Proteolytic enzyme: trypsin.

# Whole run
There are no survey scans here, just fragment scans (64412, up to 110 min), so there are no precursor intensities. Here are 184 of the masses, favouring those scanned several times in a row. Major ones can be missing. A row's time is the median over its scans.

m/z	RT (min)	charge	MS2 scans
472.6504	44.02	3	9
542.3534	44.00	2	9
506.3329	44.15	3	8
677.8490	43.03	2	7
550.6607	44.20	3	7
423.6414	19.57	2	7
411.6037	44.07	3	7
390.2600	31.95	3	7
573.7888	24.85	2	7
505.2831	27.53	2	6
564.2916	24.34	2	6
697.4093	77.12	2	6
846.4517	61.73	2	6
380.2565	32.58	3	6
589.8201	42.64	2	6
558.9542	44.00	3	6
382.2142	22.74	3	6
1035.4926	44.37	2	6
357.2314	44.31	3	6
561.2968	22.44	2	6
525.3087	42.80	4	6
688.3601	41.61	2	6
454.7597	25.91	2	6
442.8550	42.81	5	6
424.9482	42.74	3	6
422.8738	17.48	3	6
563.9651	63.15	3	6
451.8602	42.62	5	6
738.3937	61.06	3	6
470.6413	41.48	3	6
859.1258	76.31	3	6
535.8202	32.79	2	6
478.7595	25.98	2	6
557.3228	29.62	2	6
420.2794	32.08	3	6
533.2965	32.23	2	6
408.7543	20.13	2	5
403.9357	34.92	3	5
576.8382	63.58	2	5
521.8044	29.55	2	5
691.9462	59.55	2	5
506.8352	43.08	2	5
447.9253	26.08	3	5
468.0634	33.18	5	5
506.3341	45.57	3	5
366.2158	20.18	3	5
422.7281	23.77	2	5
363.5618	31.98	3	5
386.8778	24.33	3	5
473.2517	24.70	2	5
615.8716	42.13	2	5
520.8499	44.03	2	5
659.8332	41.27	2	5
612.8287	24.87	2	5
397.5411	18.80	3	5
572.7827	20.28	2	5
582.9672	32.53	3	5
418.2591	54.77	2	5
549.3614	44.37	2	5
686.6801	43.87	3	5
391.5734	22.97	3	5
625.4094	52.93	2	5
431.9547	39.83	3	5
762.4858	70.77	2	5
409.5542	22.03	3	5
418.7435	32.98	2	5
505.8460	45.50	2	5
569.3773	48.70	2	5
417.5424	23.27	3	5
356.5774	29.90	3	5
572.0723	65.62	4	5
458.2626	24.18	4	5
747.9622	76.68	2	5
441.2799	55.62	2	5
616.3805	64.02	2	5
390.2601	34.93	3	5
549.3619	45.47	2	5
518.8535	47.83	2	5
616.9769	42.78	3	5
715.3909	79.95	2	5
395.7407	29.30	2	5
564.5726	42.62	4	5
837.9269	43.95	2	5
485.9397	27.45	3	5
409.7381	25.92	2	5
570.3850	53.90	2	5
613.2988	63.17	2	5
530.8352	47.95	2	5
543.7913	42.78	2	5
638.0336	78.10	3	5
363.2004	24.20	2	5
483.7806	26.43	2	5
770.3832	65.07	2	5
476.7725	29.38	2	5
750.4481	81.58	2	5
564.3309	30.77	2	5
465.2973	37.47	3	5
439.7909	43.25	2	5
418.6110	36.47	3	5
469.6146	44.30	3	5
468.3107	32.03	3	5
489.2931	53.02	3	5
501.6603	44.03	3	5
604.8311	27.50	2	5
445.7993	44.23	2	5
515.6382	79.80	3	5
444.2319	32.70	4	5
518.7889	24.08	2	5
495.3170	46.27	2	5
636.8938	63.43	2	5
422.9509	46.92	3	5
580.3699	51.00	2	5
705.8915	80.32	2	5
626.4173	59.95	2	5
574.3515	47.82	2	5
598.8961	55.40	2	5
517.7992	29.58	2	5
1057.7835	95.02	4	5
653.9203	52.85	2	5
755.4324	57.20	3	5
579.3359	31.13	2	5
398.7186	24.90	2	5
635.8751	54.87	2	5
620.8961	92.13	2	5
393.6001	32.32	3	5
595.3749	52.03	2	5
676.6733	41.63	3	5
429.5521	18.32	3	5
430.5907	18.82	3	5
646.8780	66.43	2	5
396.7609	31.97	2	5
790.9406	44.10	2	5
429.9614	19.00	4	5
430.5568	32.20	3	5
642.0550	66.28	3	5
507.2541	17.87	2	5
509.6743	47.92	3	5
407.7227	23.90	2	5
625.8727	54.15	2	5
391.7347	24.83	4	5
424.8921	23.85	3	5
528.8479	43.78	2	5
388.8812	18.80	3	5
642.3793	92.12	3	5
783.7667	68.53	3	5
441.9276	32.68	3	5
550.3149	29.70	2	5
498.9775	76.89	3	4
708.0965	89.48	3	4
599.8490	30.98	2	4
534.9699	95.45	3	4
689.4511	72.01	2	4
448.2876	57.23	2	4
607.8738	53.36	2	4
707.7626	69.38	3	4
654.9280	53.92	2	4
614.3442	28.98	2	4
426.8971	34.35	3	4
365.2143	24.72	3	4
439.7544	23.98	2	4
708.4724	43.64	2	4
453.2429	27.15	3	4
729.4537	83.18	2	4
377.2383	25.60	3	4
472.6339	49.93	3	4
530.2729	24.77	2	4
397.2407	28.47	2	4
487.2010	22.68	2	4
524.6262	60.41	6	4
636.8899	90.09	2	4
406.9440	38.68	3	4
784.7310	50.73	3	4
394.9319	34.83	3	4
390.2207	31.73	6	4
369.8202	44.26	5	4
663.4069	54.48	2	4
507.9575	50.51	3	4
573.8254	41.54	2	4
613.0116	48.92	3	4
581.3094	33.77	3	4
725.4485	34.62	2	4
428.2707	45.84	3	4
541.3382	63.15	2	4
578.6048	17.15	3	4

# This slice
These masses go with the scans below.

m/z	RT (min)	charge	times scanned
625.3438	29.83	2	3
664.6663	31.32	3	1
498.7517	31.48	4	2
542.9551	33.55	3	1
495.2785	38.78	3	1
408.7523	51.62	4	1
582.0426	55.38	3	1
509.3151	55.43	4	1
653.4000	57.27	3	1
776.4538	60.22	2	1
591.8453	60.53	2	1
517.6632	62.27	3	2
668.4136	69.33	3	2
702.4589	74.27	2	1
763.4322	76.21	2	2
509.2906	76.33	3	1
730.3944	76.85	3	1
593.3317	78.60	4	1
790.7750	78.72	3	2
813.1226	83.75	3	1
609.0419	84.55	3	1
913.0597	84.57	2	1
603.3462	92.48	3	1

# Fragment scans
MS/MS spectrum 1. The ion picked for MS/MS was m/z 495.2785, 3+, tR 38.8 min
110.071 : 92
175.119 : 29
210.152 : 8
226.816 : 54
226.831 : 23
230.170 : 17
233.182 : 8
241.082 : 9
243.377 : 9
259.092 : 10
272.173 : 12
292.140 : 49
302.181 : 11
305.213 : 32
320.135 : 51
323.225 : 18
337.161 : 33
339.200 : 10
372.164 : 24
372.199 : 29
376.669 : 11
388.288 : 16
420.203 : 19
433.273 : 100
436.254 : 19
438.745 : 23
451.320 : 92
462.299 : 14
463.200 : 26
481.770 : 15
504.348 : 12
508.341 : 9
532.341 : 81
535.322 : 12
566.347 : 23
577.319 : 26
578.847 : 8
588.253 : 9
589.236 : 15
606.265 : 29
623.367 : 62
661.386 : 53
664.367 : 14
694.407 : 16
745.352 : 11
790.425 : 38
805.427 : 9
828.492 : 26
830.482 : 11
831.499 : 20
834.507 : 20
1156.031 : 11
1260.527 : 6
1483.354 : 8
Peptide call: [TMTpro]-QVEEAGDK[TMTpro]
Estimated confidence: 99%
Ions assigned: intact tag (305.213); b1 (433.273); y1 (451.320); a2 (504.348); b2 (532.341); y2 (566.347); y3 (623.367); b3 (661.386); y4 (694.407); b4 (790.425)

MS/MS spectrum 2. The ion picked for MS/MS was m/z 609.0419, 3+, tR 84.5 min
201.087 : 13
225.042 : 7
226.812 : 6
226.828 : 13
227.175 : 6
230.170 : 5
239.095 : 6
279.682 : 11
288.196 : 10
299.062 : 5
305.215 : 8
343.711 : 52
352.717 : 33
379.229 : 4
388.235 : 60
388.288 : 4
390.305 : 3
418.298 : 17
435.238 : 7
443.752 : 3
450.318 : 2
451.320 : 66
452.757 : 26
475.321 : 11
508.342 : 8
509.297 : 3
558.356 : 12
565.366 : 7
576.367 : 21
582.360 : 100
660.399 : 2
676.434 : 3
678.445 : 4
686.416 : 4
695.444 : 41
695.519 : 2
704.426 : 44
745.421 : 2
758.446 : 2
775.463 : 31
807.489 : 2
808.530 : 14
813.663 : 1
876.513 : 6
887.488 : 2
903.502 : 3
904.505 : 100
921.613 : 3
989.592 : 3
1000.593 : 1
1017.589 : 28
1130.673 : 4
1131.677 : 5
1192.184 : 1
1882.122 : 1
Peptide call: [TMTpro]-IGTQAELLIMK[TMTpro]
Estimated confidence: 99%
Ions assigned: int AE (201.087); int LL (227.175); intact tag (305.215); a1 (390.305); b1 (418.298); y1 (451.320); b2 (475.321); b3-H2O (558.356); b3 (576.367); y2 (582.360); a4 (676.434); b4-H2O (686.416); y3 (695.444); b4 (704.426); b5 (775.463); y4 (808.530); a6 (876.513); b6 (904.505); y5 (921.613); a7 (989.592); b7 (1017.589); b8 (1130.673); b8 isotope (1131.677)

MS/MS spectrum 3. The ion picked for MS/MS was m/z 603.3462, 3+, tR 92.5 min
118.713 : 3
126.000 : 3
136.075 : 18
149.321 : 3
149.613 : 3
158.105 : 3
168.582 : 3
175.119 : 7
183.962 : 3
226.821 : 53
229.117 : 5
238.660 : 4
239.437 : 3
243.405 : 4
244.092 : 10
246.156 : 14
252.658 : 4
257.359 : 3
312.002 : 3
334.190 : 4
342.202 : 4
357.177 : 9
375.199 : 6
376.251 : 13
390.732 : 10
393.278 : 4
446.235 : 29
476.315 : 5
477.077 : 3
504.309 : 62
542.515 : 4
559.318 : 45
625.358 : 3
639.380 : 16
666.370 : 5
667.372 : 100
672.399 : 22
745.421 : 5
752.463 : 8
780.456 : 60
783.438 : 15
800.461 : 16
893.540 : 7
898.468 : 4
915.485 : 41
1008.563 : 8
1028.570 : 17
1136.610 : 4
Peptide call: [TMTpro]-AQYLIDQLLAEAR
Estimated confidence: 99%
Ions assigned: imm(Y) (136.075); y1 (175.119); int ID (229.117); int DQ (244.092); y2 (246.156); int LID (342.202); int IDQ (357.177); y3 (375.199); b1 (376.251); y4 (446.235); a2 (476.315); b2 (504.309); y5 (559.318); a3 (639.380); b3 (667.372); y6 (672.399); a4 (752.463); b4 (780.456); y7-NH3 (783.438); y7 (800.461); b5 (893.540); y8-NH3 (898.468); y8 (915.485); b6 (1008.563); y9 (1028.570)

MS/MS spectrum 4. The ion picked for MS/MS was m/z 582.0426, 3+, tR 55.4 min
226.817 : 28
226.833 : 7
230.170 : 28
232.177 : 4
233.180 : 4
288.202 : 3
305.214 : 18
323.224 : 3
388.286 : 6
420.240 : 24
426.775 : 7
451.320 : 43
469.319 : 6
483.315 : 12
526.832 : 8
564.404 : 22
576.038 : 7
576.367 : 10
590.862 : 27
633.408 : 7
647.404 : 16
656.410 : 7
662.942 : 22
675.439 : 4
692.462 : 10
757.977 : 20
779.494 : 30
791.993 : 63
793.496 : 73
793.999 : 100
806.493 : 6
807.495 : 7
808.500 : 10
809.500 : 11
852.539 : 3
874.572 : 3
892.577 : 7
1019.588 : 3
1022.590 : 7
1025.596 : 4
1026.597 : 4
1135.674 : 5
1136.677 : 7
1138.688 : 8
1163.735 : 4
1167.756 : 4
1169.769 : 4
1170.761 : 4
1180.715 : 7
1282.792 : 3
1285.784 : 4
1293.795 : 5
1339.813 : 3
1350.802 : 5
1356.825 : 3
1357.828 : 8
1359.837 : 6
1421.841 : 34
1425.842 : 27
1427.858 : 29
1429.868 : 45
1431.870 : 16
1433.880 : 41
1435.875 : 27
Peptide call: [TMTpro]-DK[TMTpro]LSQIK[TMTpro]
Estimated confidence: 80%
Next best: [TMTpro]-DK[TMTpro]LSQLK[TMTpro] (15%)
Ions assigned under the best match: intact tag (305.214); b1 (420.240); b2 2+ (426.775); y1 (451.320); b3 2+ (483.315); b4 2+ (526.832); y2 (564.404); prec-H2O 3+ (576.038); prec-NH3 3+ (576.367); b5 2+ (590.862); b6 2+ (647.404); y6 2+ (662.942); y3-NH3 (675.439); y3 (692.462); y4 (779.494); b2 (852.539); y5-H2O (874.572); y5 (892.577); b5 (1180.715); b6 (1293.795)

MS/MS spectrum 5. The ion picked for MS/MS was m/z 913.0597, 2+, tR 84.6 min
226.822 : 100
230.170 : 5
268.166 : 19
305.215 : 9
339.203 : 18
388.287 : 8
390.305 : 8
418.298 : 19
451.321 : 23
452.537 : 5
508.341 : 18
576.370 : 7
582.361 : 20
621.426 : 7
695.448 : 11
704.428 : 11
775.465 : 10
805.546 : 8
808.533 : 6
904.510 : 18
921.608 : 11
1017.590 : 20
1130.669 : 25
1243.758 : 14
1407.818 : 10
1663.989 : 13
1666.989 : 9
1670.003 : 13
Same neutral mass as scan 2, in a different charge state and at about the same time. Recurring here: that scan's b6, b7, b8, y1, y2, y3, y4 and y5.
Peptide call: [TMTpro]-IGTQAELLIMK[TMTpro]
Estimated confidence: 99%
Ions assigned: intact tag (305.215); a1 (390.305); b1 (418.298); y1 (451.321); b3 (576.370); y2 (582.361); y3 (695.448); b4 (704.428); b5 (775.465); y4 (808.533); b6 (904.510); y5 (921.608); b7 (1017.590); b8 (1130.669); b9 (1243.758); y10 (1407.818)

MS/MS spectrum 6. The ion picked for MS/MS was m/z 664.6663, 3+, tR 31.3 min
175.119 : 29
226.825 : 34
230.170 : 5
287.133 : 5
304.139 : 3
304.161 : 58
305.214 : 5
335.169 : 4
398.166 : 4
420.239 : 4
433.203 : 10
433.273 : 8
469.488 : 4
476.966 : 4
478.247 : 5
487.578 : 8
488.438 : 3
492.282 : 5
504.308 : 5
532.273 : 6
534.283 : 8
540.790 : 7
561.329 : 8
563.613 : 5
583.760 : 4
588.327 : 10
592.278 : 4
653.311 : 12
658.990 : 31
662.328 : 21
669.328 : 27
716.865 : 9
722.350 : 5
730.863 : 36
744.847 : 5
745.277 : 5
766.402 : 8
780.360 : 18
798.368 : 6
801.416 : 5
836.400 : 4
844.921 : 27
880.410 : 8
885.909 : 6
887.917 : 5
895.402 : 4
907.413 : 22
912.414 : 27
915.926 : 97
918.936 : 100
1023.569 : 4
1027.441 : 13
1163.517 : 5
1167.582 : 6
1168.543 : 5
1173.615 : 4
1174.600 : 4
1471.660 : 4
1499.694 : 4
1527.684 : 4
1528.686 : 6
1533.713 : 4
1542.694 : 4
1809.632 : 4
Peptide call: [TMTpro]-QAGTFRDNEHVEER
Estimated confidence: 99%
Ions assigned: y1 (175.119); y2-NH3 (287.133); y2 (304.161); intact tag (305.214); y5 2+ (335.169); y3 (433.203); b1 (433.273); b2 (504.308); y4 (532.273); b7 2+ (540.790); b3 (561.329); y9-NH3 2+ (583.760); y9 2+ (592.278); prec-NH3 3+ (658.990); b9 2+ (662.328); y5 (669.328); b10-NH3 2+ (722.350); b10 2+ (730.863); y12 2+ (744.847); y13 2+ (780.360); y6 (798.368); b12-NH3 2+ (836.400); b12 2+ (844.921); y7 (912.414); y8 (1027.441); y12-NH3 (1471.660); y13-NH3 (1542.694)

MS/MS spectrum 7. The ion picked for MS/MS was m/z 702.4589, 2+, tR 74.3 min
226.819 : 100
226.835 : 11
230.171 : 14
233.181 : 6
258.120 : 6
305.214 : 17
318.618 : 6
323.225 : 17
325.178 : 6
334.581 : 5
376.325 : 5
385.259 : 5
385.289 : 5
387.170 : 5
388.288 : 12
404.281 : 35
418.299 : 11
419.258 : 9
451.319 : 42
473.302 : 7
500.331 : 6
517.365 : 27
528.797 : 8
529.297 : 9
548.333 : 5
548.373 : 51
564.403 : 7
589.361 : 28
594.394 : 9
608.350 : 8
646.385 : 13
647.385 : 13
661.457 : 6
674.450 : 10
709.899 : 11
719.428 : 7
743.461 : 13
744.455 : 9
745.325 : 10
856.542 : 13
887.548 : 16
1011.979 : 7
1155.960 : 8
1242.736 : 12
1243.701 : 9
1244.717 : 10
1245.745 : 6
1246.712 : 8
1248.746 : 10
Peptide call: [TMTpro]-VLPEIPK[TMTpro]
Estimated confidence: 98%
Ions assigned: intact tag (305.214); b1 (404.281); y1 (451.319); b2 (517.365); y2 (548.373); y3 (661.457); b4 (743.461); b5 (856.542); y5 (887.548)

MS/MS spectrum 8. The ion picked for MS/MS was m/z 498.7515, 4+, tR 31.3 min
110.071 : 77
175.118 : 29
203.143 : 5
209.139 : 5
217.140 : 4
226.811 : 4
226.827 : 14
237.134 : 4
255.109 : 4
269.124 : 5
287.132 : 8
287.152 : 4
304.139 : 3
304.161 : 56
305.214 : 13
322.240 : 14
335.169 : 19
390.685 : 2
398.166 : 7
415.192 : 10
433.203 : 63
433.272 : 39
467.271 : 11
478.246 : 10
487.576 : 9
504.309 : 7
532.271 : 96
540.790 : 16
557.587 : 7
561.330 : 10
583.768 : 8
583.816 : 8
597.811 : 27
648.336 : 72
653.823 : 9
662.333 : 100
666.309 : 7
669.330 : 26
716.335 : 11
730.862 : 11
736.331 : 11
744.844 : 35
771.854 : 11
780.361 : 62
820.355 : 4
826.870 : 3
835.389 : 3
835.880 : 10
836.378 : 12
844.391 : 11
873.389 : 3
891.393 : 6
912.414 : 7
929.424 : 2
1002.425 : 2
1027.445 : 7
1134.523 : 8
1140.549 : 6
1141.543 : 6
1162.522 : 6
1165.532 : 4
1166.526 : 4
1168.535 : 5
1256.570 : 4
Same neutral mass as scan 6, at another charge and at about the same time. Recurring here: scan 6's y3, y4, y5, y5 2+, y7, y8, y12 2+ and y13 2+.
Peptide call: [TMTpro]-QAGTFRDNEHVEER
Estimated confidence: 99%
Ions assigned: imm(H) (110.071); y1 (175.118); int HV-CO (209.139); int HV (237.134); y2-NH3 (287.132); y2 (304.161); intact tag (305.214); y5 2+ (335.169); y6-H2O 2+ (390.685); y3-H2O (415.192); y3 (433.203); b1 (433.272); b10 3+ (487.576); b2 (504.309); y4 (532.271); b7 2+ (540.790); b3 (561.330); b8 2+ (597.811); b9-NH3 2+ (653.823); b9 2+ (662.333); y5 (669.330); y11 2+ (716.335); b10 2+ (730.862); y12-NH3 2+ (736.331); y12 2+ (744.844); y13-NH3 2+ (771.854); y13 2+ (780.361); y7 (912.414); y8 (1027.445); y9-H2O (1165.532); y9-NH3 (1166.526)

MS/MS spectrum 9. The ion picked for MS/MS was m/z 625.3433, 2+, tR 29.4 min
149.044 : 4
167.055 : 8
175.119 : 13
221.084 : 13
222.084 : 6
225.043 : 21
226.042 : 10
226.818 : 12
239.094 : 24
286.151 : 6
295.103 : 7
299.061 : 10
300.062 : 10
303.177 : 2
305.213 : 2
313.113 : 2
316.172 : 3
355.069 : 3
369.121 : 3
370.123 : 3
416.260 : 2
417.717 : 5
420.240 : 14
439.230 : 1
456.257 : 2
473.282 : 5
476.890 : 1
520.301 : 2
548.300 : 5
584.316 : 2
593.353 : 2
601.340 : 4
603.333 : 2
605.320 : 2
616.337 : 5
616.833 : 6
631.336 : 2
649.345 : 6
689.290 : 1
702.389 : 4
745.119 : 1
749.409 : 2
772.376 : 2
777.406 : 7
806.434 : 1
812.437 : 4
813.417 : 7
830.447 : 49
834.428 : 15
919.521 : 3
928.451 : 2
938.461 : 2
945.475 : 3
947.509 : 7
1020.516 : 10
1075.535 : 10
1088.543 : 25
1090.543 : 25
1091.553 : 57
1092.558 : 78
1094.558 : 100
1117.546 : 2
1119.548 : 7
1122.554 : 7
Peptide call: [TMTpro]-DQTQGLQR
Estimated confidence: 99%
Ions assigned: y1 (175.119); y2-NH3 (286.151); y2 (303.177); intact tag (305.213); y3 (416.260); b1 (420.240); y4-NH3 (456.257); y4 (473.282); a2 (520.301); b2 (548.300); y5-NH3 (584.316); y5 (601.340); prec-H2O 2+ (616.337); prec-NH3 2+ (616.833); b3-H2O (631.336); b3 (649.345); y6 (702.389); a4 (749.409); b4 (777.406); a5 (806.434); y7-H2O (812.437); y7-NH3 (813.417); y7 (830.447); b5 (834.428); a6 (919.521); b6 (947.509)

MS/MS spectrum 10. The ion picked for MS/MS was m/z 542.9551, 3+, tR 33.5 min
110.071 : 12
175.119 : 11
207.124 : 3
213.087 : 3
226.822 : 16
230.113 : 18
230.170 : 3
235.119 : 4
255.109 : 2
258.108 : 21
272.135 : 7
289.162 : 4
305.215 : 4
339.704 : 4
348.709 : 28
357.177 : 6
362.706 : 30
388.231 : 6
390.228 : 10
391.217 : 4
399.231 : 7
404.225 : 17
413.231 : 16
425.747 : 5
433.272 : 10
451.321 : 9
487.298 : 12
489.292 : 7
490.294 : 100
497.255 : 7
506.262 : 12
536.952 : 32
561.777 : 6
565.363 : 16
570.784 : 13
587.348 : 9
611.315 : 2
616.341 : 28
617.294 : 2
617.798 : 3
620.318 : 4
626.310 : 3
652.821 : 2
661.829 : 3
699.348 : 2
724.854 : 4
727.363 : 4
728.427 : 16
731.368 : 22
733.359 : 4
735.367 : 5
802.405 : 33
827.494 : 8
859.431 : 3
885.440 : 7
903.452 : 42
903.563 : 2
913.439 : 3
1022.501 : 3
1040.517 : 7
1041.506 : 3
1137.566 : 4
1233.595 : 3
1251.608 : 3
Peptide call: [TMTpro]-AGGPHTADEVVNR
Estimated confidence: 99%
Ions assigned: imm(H) (110.071); y1 (175.119); int PH-CO (207.124); int PH (235.119); y2-NH3 (272.135); y2 (289.162); intact tag (305.215); b5 2+ (362.706); y3 (388.231); b6-H2O 2+ (404.225); b6 2+ (413.231); b2 (433.272); y4 (487.298); b3 (490.294); b8-H2O 2+ (497.255); b8 2+ (506.262); prec-H2O 3+ (536.952); b9-H2O 2+ (561.777); b9 2+ (570.784); b4 (587.348); b10-H2O 2+ (611.315); y5 (616.341); y12-NH3 2+ (617.798); b10 2+ (620.318); y12 2+ (626.310); y6 (731.368); y7 (802.405); y8-H2O (885.440); y8 (903.452); y9-H2O (1022.501); y9 (1040.517); y10 (1137.566); y12-H2O (1233.595); y12 (1251.608)

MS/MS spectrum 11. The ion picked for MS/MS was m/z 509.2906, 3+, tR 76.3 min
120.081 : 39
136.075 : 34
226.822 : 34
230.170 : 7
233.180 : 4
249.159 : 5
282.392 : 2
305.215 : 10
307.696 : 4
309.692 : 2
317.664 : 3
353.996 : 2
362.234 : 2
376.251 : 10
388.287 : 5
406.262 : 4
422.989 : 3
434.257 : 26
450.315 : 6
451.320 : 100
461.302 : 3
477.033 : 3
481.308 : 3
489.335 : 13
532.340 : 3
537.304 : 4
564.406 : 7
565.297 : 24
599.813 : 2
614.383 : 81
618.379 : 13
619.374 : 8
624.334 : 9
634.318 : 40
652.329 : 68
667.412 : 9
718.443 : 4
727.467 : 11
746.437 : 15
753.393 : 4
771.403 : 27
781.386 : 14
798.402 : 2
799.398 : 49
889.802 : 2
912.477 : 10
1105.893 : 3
Peptide call: [TMTpro]-EMSFLYK[TMTpro]
Estimated confidence: 99%
Ions assigned: imm(F) (120.081); imm(Y) (136.075); intact tag (305.215); y2 2+ (307.696); a1 (406.262); b1 (434.257); y1 (451.320); a2 (537.304); b2 (565.297); y2 (614.383); a3 (624.334); b3-H2O (634.318); b3 (652.329); y3 (727.467); a4 (771.403); b4-H2O (781.386); b4 (799.398); b5 (912.477)

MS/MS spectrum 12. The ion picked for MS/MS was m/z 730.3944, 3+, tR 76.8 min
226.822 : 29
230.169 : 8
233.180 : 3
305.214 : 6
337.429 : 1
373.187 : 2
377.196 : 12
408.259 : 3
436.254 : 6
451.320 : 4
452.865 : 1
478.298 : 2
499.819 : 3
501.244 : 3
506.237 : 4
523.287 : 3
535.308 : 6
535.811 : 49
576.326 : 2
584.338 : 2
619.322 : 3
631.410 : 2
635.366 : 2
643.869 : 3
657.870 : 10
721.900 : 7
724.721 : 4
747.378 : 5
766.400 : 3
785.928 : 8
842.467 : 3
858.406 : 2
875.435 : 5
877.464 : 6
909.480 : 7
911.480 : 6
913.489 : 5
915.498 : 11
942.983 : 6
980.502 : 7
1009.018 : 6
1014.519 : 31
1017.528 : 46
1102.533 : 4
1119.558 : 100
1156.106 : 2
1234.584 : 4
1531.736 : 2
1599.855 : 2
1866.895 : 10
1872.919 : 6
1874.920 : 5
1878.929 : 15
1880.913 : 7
Peptide call: [TMTpro]-MSK[TMTpro]DPFQQLEAMR
Estimated confidence: 99%
Ions assigned: intact tag (305.214); int PFQ (373.187); y3 (377.196); a1 (408.259); b1 (436.254); b3 2+ (478.298); int PFQQ (501.244); y4 (506.237); b2 (523.287); b4 2+ (535.811); b5 2+ (584.338); y5 (619.322); int SK[TMTpro]D (635.366); b6 2+ (657.870); b7 2+ (721.900); prec-NH3 3+ (724.721); y6 (747.378); b8 2+ (785.928); b9 2+ (842.467); y7-NH3 (858.406); y7 (875.435); y12 2+ (877.464); y9-NH3 (1102.533); y9 (1119.558); y10 (1234.584)

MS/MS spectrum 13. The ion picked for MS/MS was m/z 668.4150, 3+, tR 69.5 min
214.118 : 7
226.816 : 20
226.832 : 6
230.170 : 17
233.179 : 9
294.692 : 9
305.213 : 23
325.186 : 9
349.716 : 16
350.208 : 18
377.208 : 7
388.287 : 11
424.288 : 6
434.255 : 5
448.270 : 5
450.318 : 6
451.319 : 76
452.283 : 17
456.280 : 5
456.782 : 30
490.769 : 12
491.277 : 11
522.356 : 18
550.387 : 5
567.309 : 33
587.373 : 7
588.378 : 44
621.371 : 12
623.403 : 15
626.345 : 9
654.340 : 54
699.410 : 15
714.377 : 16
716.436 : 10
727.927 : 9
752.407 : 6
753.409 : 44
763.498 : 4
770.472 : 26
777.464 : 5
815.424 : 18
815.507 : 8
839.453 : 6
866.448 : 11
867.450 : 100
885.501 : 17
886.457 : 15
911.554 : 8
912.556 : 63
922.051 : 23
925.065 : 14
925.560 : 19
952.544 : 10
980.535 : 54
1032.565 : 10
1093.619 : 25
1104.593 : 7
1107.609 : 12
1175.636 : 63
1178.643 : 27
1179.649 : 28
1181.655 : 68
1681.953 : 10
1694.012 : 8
Peptide call: unidentified
Several fragments fit a peptide of similar m/z: [TMTpro]-EGYVNLLPVQHK[TMTpro] (3+, m/z 669.06): y1 (451.319); b2 (491.277); y2 (588.378); b3 (654.340); y3 (716.436); b4 (753.409); y4 (815.507); b5 (867.450); y5 (912.556); b6 (980.535); b7 (1093.619)

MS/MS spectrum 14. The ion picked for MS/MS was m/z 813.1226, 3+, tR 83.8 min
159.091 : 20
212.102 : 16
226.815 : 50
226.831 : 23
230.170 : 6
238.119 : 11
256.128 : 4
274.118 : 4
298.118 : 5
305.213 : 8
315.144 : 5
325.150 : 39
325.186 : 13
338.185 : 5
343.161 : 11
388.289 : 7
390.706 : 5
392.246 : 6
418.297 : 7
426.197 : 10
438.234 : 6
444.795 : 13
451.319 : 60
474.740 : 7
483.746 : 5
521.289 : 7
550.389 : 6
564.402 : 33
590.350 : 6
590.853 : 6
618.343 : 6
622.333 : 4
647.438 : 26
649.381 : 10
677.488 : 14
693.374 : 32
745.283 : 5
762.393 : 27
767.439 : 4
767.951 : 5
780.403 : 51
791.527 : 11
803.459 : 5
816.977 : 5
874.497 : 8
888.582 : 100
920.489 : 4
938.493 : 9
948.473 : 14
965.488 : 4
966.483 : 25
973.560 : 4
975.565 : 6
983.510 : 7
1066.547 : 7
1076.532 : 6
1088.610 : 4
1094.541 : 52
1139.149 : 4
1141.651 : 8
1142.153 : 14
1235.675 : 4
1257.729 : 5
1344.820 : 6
Peptide call: [TMTpro]-SETASWQPSASIPNLLK[TMTpro]
Estimated confidence: 99%
Ions assigned: imm(W) (159.091); int PN (212.102); int PSA-H2O (238.119); int PSA (256.128); int SW (274.118); intact tag (305.213); int WQ (315.144); int IPN (325.186); int PSAS (343.161); b1 (392.246); y5 2+ (444.795); y1 (451.319); b2 (521.289); y2 (564.402); b3 (622.333); y3 (677.488); b4 (693.374); b5-H2O (762.393); b5 (780.403); y4 (791.527); y5 (888.582); a6 (938.493); b6-H2O (948.473); b6 (966.483); a7 (1066.547); b7-H2O (1076.532); b7 (1094.541)

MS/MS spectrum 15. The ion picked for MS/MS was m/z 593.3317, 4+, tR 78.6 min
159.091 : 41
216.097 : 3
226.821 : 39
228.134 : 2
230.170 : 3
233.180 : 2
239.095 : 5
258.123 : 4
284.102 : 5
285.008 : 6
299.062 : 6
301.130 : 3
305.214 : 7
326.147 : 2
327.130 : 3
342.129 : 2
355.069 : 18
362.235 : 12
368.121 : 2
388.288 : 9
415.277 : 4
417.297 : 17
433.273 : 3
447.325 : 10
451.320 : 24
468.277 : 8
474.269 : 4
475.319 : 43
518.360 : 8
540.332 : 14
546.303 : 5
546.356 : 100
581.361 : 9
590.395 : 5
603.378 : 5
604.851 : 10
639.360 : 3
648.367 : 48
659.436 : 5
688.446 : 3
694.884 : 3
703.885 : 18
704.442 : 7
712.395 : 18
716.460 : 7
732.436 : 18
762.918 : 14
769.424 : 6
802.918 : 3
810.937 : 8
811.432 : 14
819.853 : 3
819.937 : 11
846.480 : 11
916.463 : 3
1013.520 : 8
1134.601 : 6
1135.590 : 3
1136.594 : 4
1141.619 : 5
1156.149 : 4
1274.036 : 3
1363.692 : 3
Peptide call: [TMTpro]-GIAWNTQSEMDLLRK[TMTpro]
Estimated confidence: 99%
Ions assigned: imm(W) (159.091); int NT (216.097); int AW (258.123); int WN (301.130); intact tag (305.214); b1 (362.235); y4 2+ (417.297); a2 (447.325); y1 (451.320); b2 (475.319); a3 (518.360); y6 2+ (540.332); b3 (546.356); y2-NH3 (590.395); y7 2+ (604.851); y8-H2O 2+ (639.360); y8 2+ (648.367); y9-NH3 2+ (703.885); a4 (704.442); y9 2+ (712.395); b4 (732.436); y10 2+ (762.918); y11-H2O 2+ (810.937); y11-NH3 2+ (811.432); y11 2+ (819.937); b5 (846.480)

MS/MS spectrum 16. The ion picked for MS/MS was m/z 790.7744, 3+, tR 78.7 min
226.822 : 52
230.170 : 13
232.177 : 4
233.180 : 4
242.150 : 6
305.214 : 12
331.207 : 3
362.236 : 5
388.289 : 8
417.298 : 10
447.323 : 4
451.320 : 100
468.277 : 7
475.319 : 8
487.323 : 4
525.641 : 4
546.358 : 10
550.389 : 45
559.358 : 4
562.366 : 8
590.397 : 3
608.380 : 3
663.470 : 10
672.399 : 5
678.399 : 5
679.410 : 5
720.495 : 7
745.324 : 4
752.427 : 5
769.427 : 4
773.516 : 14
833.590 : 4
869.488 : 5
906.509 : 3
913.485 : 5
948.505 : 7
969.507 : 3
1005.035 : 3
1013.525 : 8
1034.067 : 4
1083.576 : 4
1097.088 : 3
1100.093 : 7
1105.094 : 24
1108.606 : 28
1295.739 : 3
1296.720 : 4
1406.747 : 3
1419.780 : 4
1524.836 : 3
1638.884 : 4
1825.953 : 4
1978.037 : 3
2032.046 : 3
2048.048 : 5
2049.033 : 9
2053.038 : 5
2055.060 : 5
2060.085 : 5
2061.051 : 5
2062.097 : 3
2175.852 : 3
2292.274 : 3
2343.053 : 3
Same neutral mass as scan 15, at another charge and at about the same time. Recurring here: scan 15's b1, b2, b3, y1 and y4 2+.
Peptide call: [TMTpro]-GIAWNTQSEMDLLRK[TMTpro]
Estimated confidence: 99%
Ions assigned: intact tag (305.214); b1 (362.236); y4 2+ (417.298); a2 (447.323); y1 (451.320); b2 (475.319); b3 (546.358); y2-NH3 (590.397); y4 (833.590); y13 2+ (948.505); y14 2+ (1005.035); y8 (1295.739); y10 (1524.836); y11 (1638.884)
Probable second peptide in the scan: [TMTpro]-YLMGVGK[TMTpro]PEDLVEGVR (3+, m/z 790.78): y3 (331.207); y6 (672.399); b4 (769.427); y9 (1013.525)

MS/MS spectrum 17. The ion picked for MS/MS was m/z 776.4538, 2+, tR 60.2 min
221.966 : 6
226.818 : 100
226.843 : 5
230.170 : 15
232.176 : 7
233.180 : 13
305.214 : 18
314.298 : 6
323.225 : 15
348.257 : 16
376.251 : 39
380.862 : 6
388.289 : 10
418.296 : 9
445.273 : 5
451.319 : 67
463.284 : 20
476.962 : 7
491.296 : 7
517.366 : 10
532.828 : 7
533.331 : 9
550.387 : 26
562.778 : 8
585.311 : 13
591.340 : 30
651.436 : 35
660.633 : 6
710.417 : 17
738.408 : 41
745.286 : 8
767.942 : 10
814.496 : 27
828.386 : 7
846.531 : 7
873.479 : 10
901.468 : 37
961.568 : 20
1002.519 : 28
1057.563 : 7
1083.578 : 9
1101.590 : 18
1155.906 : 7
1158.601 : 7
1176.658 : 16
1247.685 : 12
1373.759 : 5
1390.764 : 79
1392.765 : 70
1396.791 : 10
Peptide call: [TMTpro]-ASQFYTVK[TMTpro]
Estimated confidence: 99%
Ions assigned: intact tag (305.214); a1 (348.257); b1 (376.251); b2-H2O (445.273); y1 (451.319); b2 (463.284); y2 (550.387); b3 (591.340); y3 (651.436); a4 (710.417); b4 (738.408); prec-NH3 2+ (767.942); y4 (814.496); a5 (873.479); b5 (901.468); y5 (961.568); b6 (1002.519); b7-H2O (1083.578); b7 (1101.590); y7 (1176.658)

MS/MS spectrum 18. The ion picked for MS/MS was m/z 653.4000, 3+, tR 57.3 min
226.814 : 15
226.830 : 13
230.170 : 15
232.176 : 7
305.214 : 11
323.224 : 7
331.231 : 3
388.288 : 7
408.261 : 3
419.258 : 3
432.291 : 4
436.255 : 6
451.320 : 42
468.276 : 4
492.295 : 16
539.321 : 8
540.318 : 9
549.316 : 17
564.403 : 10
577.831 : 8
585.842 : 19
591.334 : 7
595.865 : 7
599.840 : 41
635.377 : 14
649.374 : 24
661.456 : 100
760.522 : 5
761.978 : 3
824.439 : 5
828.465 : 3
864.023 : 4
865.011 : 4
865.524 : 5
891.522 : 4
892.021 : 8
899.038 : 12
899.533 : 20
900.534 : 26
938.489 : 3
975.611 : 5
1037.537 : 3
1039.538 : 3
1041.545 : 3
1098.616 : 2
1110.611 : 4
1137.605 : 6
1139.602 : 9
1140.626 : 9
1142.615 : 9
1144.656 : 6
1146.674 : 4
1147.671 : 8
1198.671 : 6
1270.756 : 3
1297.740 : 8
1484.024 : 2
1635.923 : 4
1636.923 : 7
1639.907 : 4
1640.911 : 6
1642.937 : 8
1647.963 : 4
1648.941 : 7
Peptide call: [TMTpro]-MK[TMTpro]DNTVPLK[TMTpro]
Estimated confidence: 99%
Ions assigned: intact tag (305.214); y3 2+ (331.231); a1 (408.261); b1 (436.255); y1 (451.320); b3 2+ (492.295); b4 2+ (549.316); y2 (564.403); b5 2+ (599.840); b6 2+ (649.374); y3 (661.456); y4 (760.522); y8 2+ (761.978); y6 (975.611); b5 (1198.671); b6 (1297.740)

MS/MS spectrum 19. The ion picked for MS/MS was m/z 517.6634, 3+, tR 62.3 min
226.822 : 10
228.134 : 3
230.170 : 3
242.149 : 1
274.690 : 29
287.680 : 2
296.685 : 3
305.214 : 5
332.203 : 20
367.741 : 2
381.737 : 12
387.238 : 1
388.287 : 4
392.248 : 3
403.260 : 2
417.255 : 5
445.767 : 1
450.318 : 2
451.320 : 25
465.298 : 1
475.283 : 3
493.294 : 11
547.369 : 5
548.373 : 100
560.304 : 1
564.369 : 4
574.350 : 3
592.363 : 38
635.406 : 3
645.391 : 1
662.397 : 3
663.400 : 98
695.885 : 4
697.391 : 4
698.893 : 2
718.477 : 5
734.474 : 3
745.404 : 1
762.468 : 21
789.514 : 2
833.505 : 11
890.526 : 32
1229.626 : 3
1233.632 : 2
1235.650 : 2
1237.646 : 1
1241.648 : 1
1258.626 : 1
Peptide call: [TMTpro]-STVAVAGLPK[TMTpro]
Estimated confidence: 99%
Ions assigned: int VAG (228.134); int AVA (242.149); y2 2+ (274.690); intact tag (305.214); b1 (392.248); y1 (451.320); a2 (465.298); b2-H2O (475.283); b2 (493.294); y2 (548.373); a3 (564.369); b3-H2O (574.350); b3 (592.363); a4 (635.406); b4-H2O (645.391); b4 (663.400); y4 (718.477); a5 (734.474); b5 (762.468); y5 (789.514); b6 (833.505); b7 (890.526)

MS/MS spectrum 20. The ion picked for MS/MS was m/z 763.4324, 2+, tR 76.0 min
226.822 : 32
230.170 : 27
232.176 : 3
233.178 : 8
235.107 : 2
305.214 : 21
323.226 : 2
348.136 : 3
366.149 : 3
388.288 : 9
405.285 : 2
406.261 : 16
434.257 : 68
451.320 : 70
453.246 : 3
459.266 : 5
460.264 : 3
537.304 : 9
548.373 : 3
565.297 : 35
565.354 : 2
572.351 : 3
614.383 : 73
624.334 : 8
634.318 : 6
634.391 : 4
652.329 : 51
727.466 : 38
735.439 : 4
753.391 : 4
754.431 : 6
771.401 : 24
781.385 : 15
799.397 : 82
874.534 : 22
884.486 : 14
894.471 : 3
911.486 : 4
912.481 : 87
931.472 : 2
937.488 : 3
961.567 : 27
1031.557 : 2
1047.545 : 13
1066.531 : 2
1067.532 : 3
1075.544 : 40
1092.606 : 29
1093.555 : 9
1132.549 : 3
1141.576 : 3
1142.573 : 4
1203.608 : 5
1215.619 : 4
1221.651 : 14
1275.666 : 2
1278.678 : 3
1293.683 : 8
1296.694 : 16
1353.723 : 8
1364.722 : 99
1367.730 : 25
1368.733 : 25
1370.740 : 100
Same neutral mass as scan 11, in a different charge state and at about the same time. Shared peaks include that scan's b1, b2, b3, b4, b5, y1, y2 and y3.
Peptide call: [TMTpro]-EMSFLYK[TMTpro]
Estimated confidence: 99%
Ions assigned: int SF (235.107); intact tag (305.214); int MSF-H2O (348.136); int MSF (366.149); a1 (406.261); b1 (434.257); y1 (451.320); a2 (537.304); b2 (565.297); y2 (614.383); a3 (624.334); b3-H2O (634.318); b3 (652.329); y3 (727.466); prec-H2O 2+ (754.431); a4 (771.401); b4-H2O (781.385); b4 (799.397); y4 (874.534); a5 (884.486); b5-H2O (894.471); b5 (912.481); y5 (961.567); a6 (1047.545); b6 (1075.544); y6 (1092.606)

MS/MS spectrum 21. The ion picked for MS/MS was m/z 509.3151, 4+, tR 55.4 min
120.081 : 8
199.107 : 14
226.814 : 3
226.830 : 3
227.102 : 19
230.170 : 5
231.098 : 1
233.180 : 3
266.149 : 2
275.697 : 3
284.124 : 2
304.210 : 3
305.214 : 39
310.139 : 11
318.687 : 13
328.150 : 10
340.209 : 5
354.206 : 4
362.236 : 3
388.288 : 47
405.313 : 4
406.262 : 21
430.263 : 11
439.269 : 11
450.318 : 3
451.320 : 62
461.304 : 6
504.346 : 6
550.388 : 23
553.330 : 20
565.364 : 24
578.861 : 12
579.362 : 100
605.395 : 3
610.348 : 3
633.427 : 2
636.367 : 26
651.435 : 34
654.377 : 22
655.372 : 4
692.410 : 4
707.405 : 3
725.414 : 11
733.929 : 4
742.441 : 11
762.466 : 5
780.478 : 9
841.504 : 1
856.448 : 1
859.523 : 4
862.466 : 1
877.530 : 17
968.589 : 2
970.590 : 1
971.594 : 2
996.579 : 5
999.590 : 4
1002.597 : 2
Peptide call: [TMTpro]-TFTAK[TMTpro]PETVK[TMTpro]
Estimated confidence: 99%
Ions assigned: imm(F) (120.081); int PE-CO (199.107); int PE (227.102); int ET (231.098); y2 2+ (275.697); intact tag (305.214); int PET-H2O (310.139); int PET (328.150); b1 (406.262); y5-H2O 2+ (430.263); y5 2+ (439.269); y1 (451.320); int AK[TMTpro] (504.346); y2 (550.388); b2 (553.330); b5 2+ (579.362); int TAK[TMTpro] (605.395); y3-H2O (633.427); b3-H2O (636.367); y3 (651.435); b3 (654.377); b7 2+ (692.410); b4-H2O (707.405); b4 (725.414); b8-H2O 2+ (733.929); y4-H2O (762.466); y4 (780.478); y5-H2O (859.523); y5 (877.530)

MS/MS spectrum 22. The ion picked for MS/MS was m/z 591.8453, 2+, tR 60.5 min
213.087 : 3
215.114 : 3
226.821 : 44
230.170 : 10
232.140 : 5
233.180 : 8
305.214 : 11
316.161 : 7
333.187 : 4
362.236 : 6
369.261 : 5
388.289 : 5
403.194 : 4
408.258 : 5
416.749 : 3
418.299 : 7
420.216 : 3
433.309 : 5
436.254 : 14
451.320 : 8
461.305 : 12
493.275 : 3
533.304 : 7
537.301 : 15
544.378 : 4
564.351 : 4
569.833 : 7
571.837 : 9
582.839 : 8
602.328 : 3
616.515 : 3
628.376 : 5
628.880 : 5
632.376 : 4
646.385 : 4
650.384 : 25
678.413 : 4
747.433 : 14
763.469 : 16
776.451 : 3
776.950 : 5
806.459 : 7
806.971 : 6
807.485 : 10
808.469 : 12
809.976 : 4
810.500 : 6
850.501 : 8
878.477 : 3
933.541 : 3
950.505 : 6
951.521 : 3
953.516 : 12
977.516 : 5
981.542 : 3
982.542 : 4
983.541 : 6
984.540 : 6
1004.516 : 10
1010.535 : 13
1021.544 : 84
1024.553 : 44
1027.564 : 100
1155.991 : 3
Peptide call: [TMTpro]-MTILSTGR
Estimated confidence: 99%
Ions assigned: y2-NH3 (215.114); y2 (232.140); intact tag (305.214); y3-NH3 (316.161); y3 (333.187); y4-NH3 (403.194); a1 (408.258); y4 (420.216); b1 (436.254); y5 (533.304); b2 (537.301); prec-H2O 2+ (582.839); y6-H2O (628.376); b3-H2O (632.376); y6 (646.385); b3 (650.384); y7 (747.433); b4 (763.469); b5 (850.501); b6-H2O (933.541)

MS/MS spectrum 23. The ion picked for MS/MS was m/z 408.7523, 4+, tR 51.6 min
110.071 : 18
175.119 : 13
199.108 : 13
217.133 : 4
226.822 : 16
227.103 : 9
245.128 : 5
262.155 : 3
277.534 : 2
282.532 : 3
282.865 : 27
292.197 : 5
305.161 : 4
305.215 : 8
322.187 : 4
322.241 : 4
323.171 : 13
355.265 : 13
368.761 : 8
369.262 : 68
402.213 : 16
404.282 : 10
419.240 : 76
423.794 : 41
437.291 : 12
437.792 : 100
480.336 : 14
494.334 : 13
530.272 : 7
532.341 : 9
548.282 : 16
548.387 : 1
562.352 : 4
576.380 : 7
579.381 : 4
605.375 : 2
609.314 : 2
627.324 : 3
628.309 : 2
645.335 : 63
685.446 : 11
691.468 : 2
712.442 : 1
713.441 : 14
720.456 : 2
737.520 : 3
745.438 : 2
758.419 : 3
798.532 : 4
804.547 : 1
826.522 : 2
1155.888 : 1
Peptide call: [TMTpro]-K[TMTpro]HLPEPFR
Estimated confidence: 99%
Ions assigned: imm(H) (110.071); y1 (175.119); int PE-CO (199.108); int PF-CO (217.133); int PE (227.103); int PF (245.128); b2 3+ (292.197); y2-NH3 (305.161); intact tag (305.215); y2 (322.187); y5 2+ (323.171); b1 2+ (369.262); y3-NH3 (402.213); y3 (419.240); b2 2+ (437.792); b3 2+ (494.334); y4-H2O (530.272); y4 (548.282); y5-H2O (627.324); y5-NH3 (628.309); y5 (645.335); b1 (737.520); y6 (758.419)

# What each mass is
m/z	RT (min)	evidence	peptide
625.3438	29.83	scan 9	[TMTpro]-DQTQGLQR
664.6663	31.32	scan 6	[TMTpro]-QAGTFRDNEHVEER
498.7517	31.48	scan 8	[TMTpro]-QAGTFRDNEHVEER
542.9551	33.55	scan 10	[TMTpro]-AGGPHTADEVVNR
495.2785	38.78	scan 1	[TMTpro]-QVEEAGDK[TMTpro]
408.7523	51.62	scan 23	[TMTpro]-K[TMTpro]HLPEPFR
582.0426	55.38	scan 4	[TMTpro]-DK[TMTpro]LSQIK[TMTpro] (I or L uncertain)
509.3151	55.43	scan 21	[TMTpro]-TFTAK[TMTpro]PETVK[TMTpro]
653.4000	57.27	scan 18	[TMTpro]-MK[TMTpro]DNTVPLK[TMTpro]
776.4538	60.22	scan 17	[TMTpro]-ASQFYTVK[TMTpro]
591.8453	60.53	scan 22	[TMTpro]-MTILSTGR
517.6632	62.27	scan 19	[TMTpro]-STVAVAGLPK[TMTpro]
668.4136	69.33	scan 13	unknown
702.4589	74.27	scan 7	[TMTpro]-VLPEIPK[TMTpro]
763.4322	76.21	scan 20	[TMTpro]-EMSFLYK[TMTpro]
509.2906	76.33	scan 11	[TMTpro]-EMSFLYK[TMTpro]
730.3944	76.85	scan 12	[TMTpro]-MSK[TMTpro]DPFQQLEAMR
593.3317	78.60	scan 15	[TMTpro]-GIAWNTQSEMDLLRK[TMTpro]
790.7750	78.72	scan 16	[TMTpro]-GIAWNTQSEMDLLRK[TMTpro]
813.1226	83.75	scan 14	[TMTpro]-SETASWQPSASIPNLLK[TMTpro]
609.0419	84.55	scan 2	[TMTpro]-IGTQAELLIMK[TMTpro]
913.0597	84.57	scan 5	[TMTpro]-IGTQAELLIMK[TMTpro]
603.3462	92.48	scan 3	[TMTpro]-AQYLIDQLLAEAR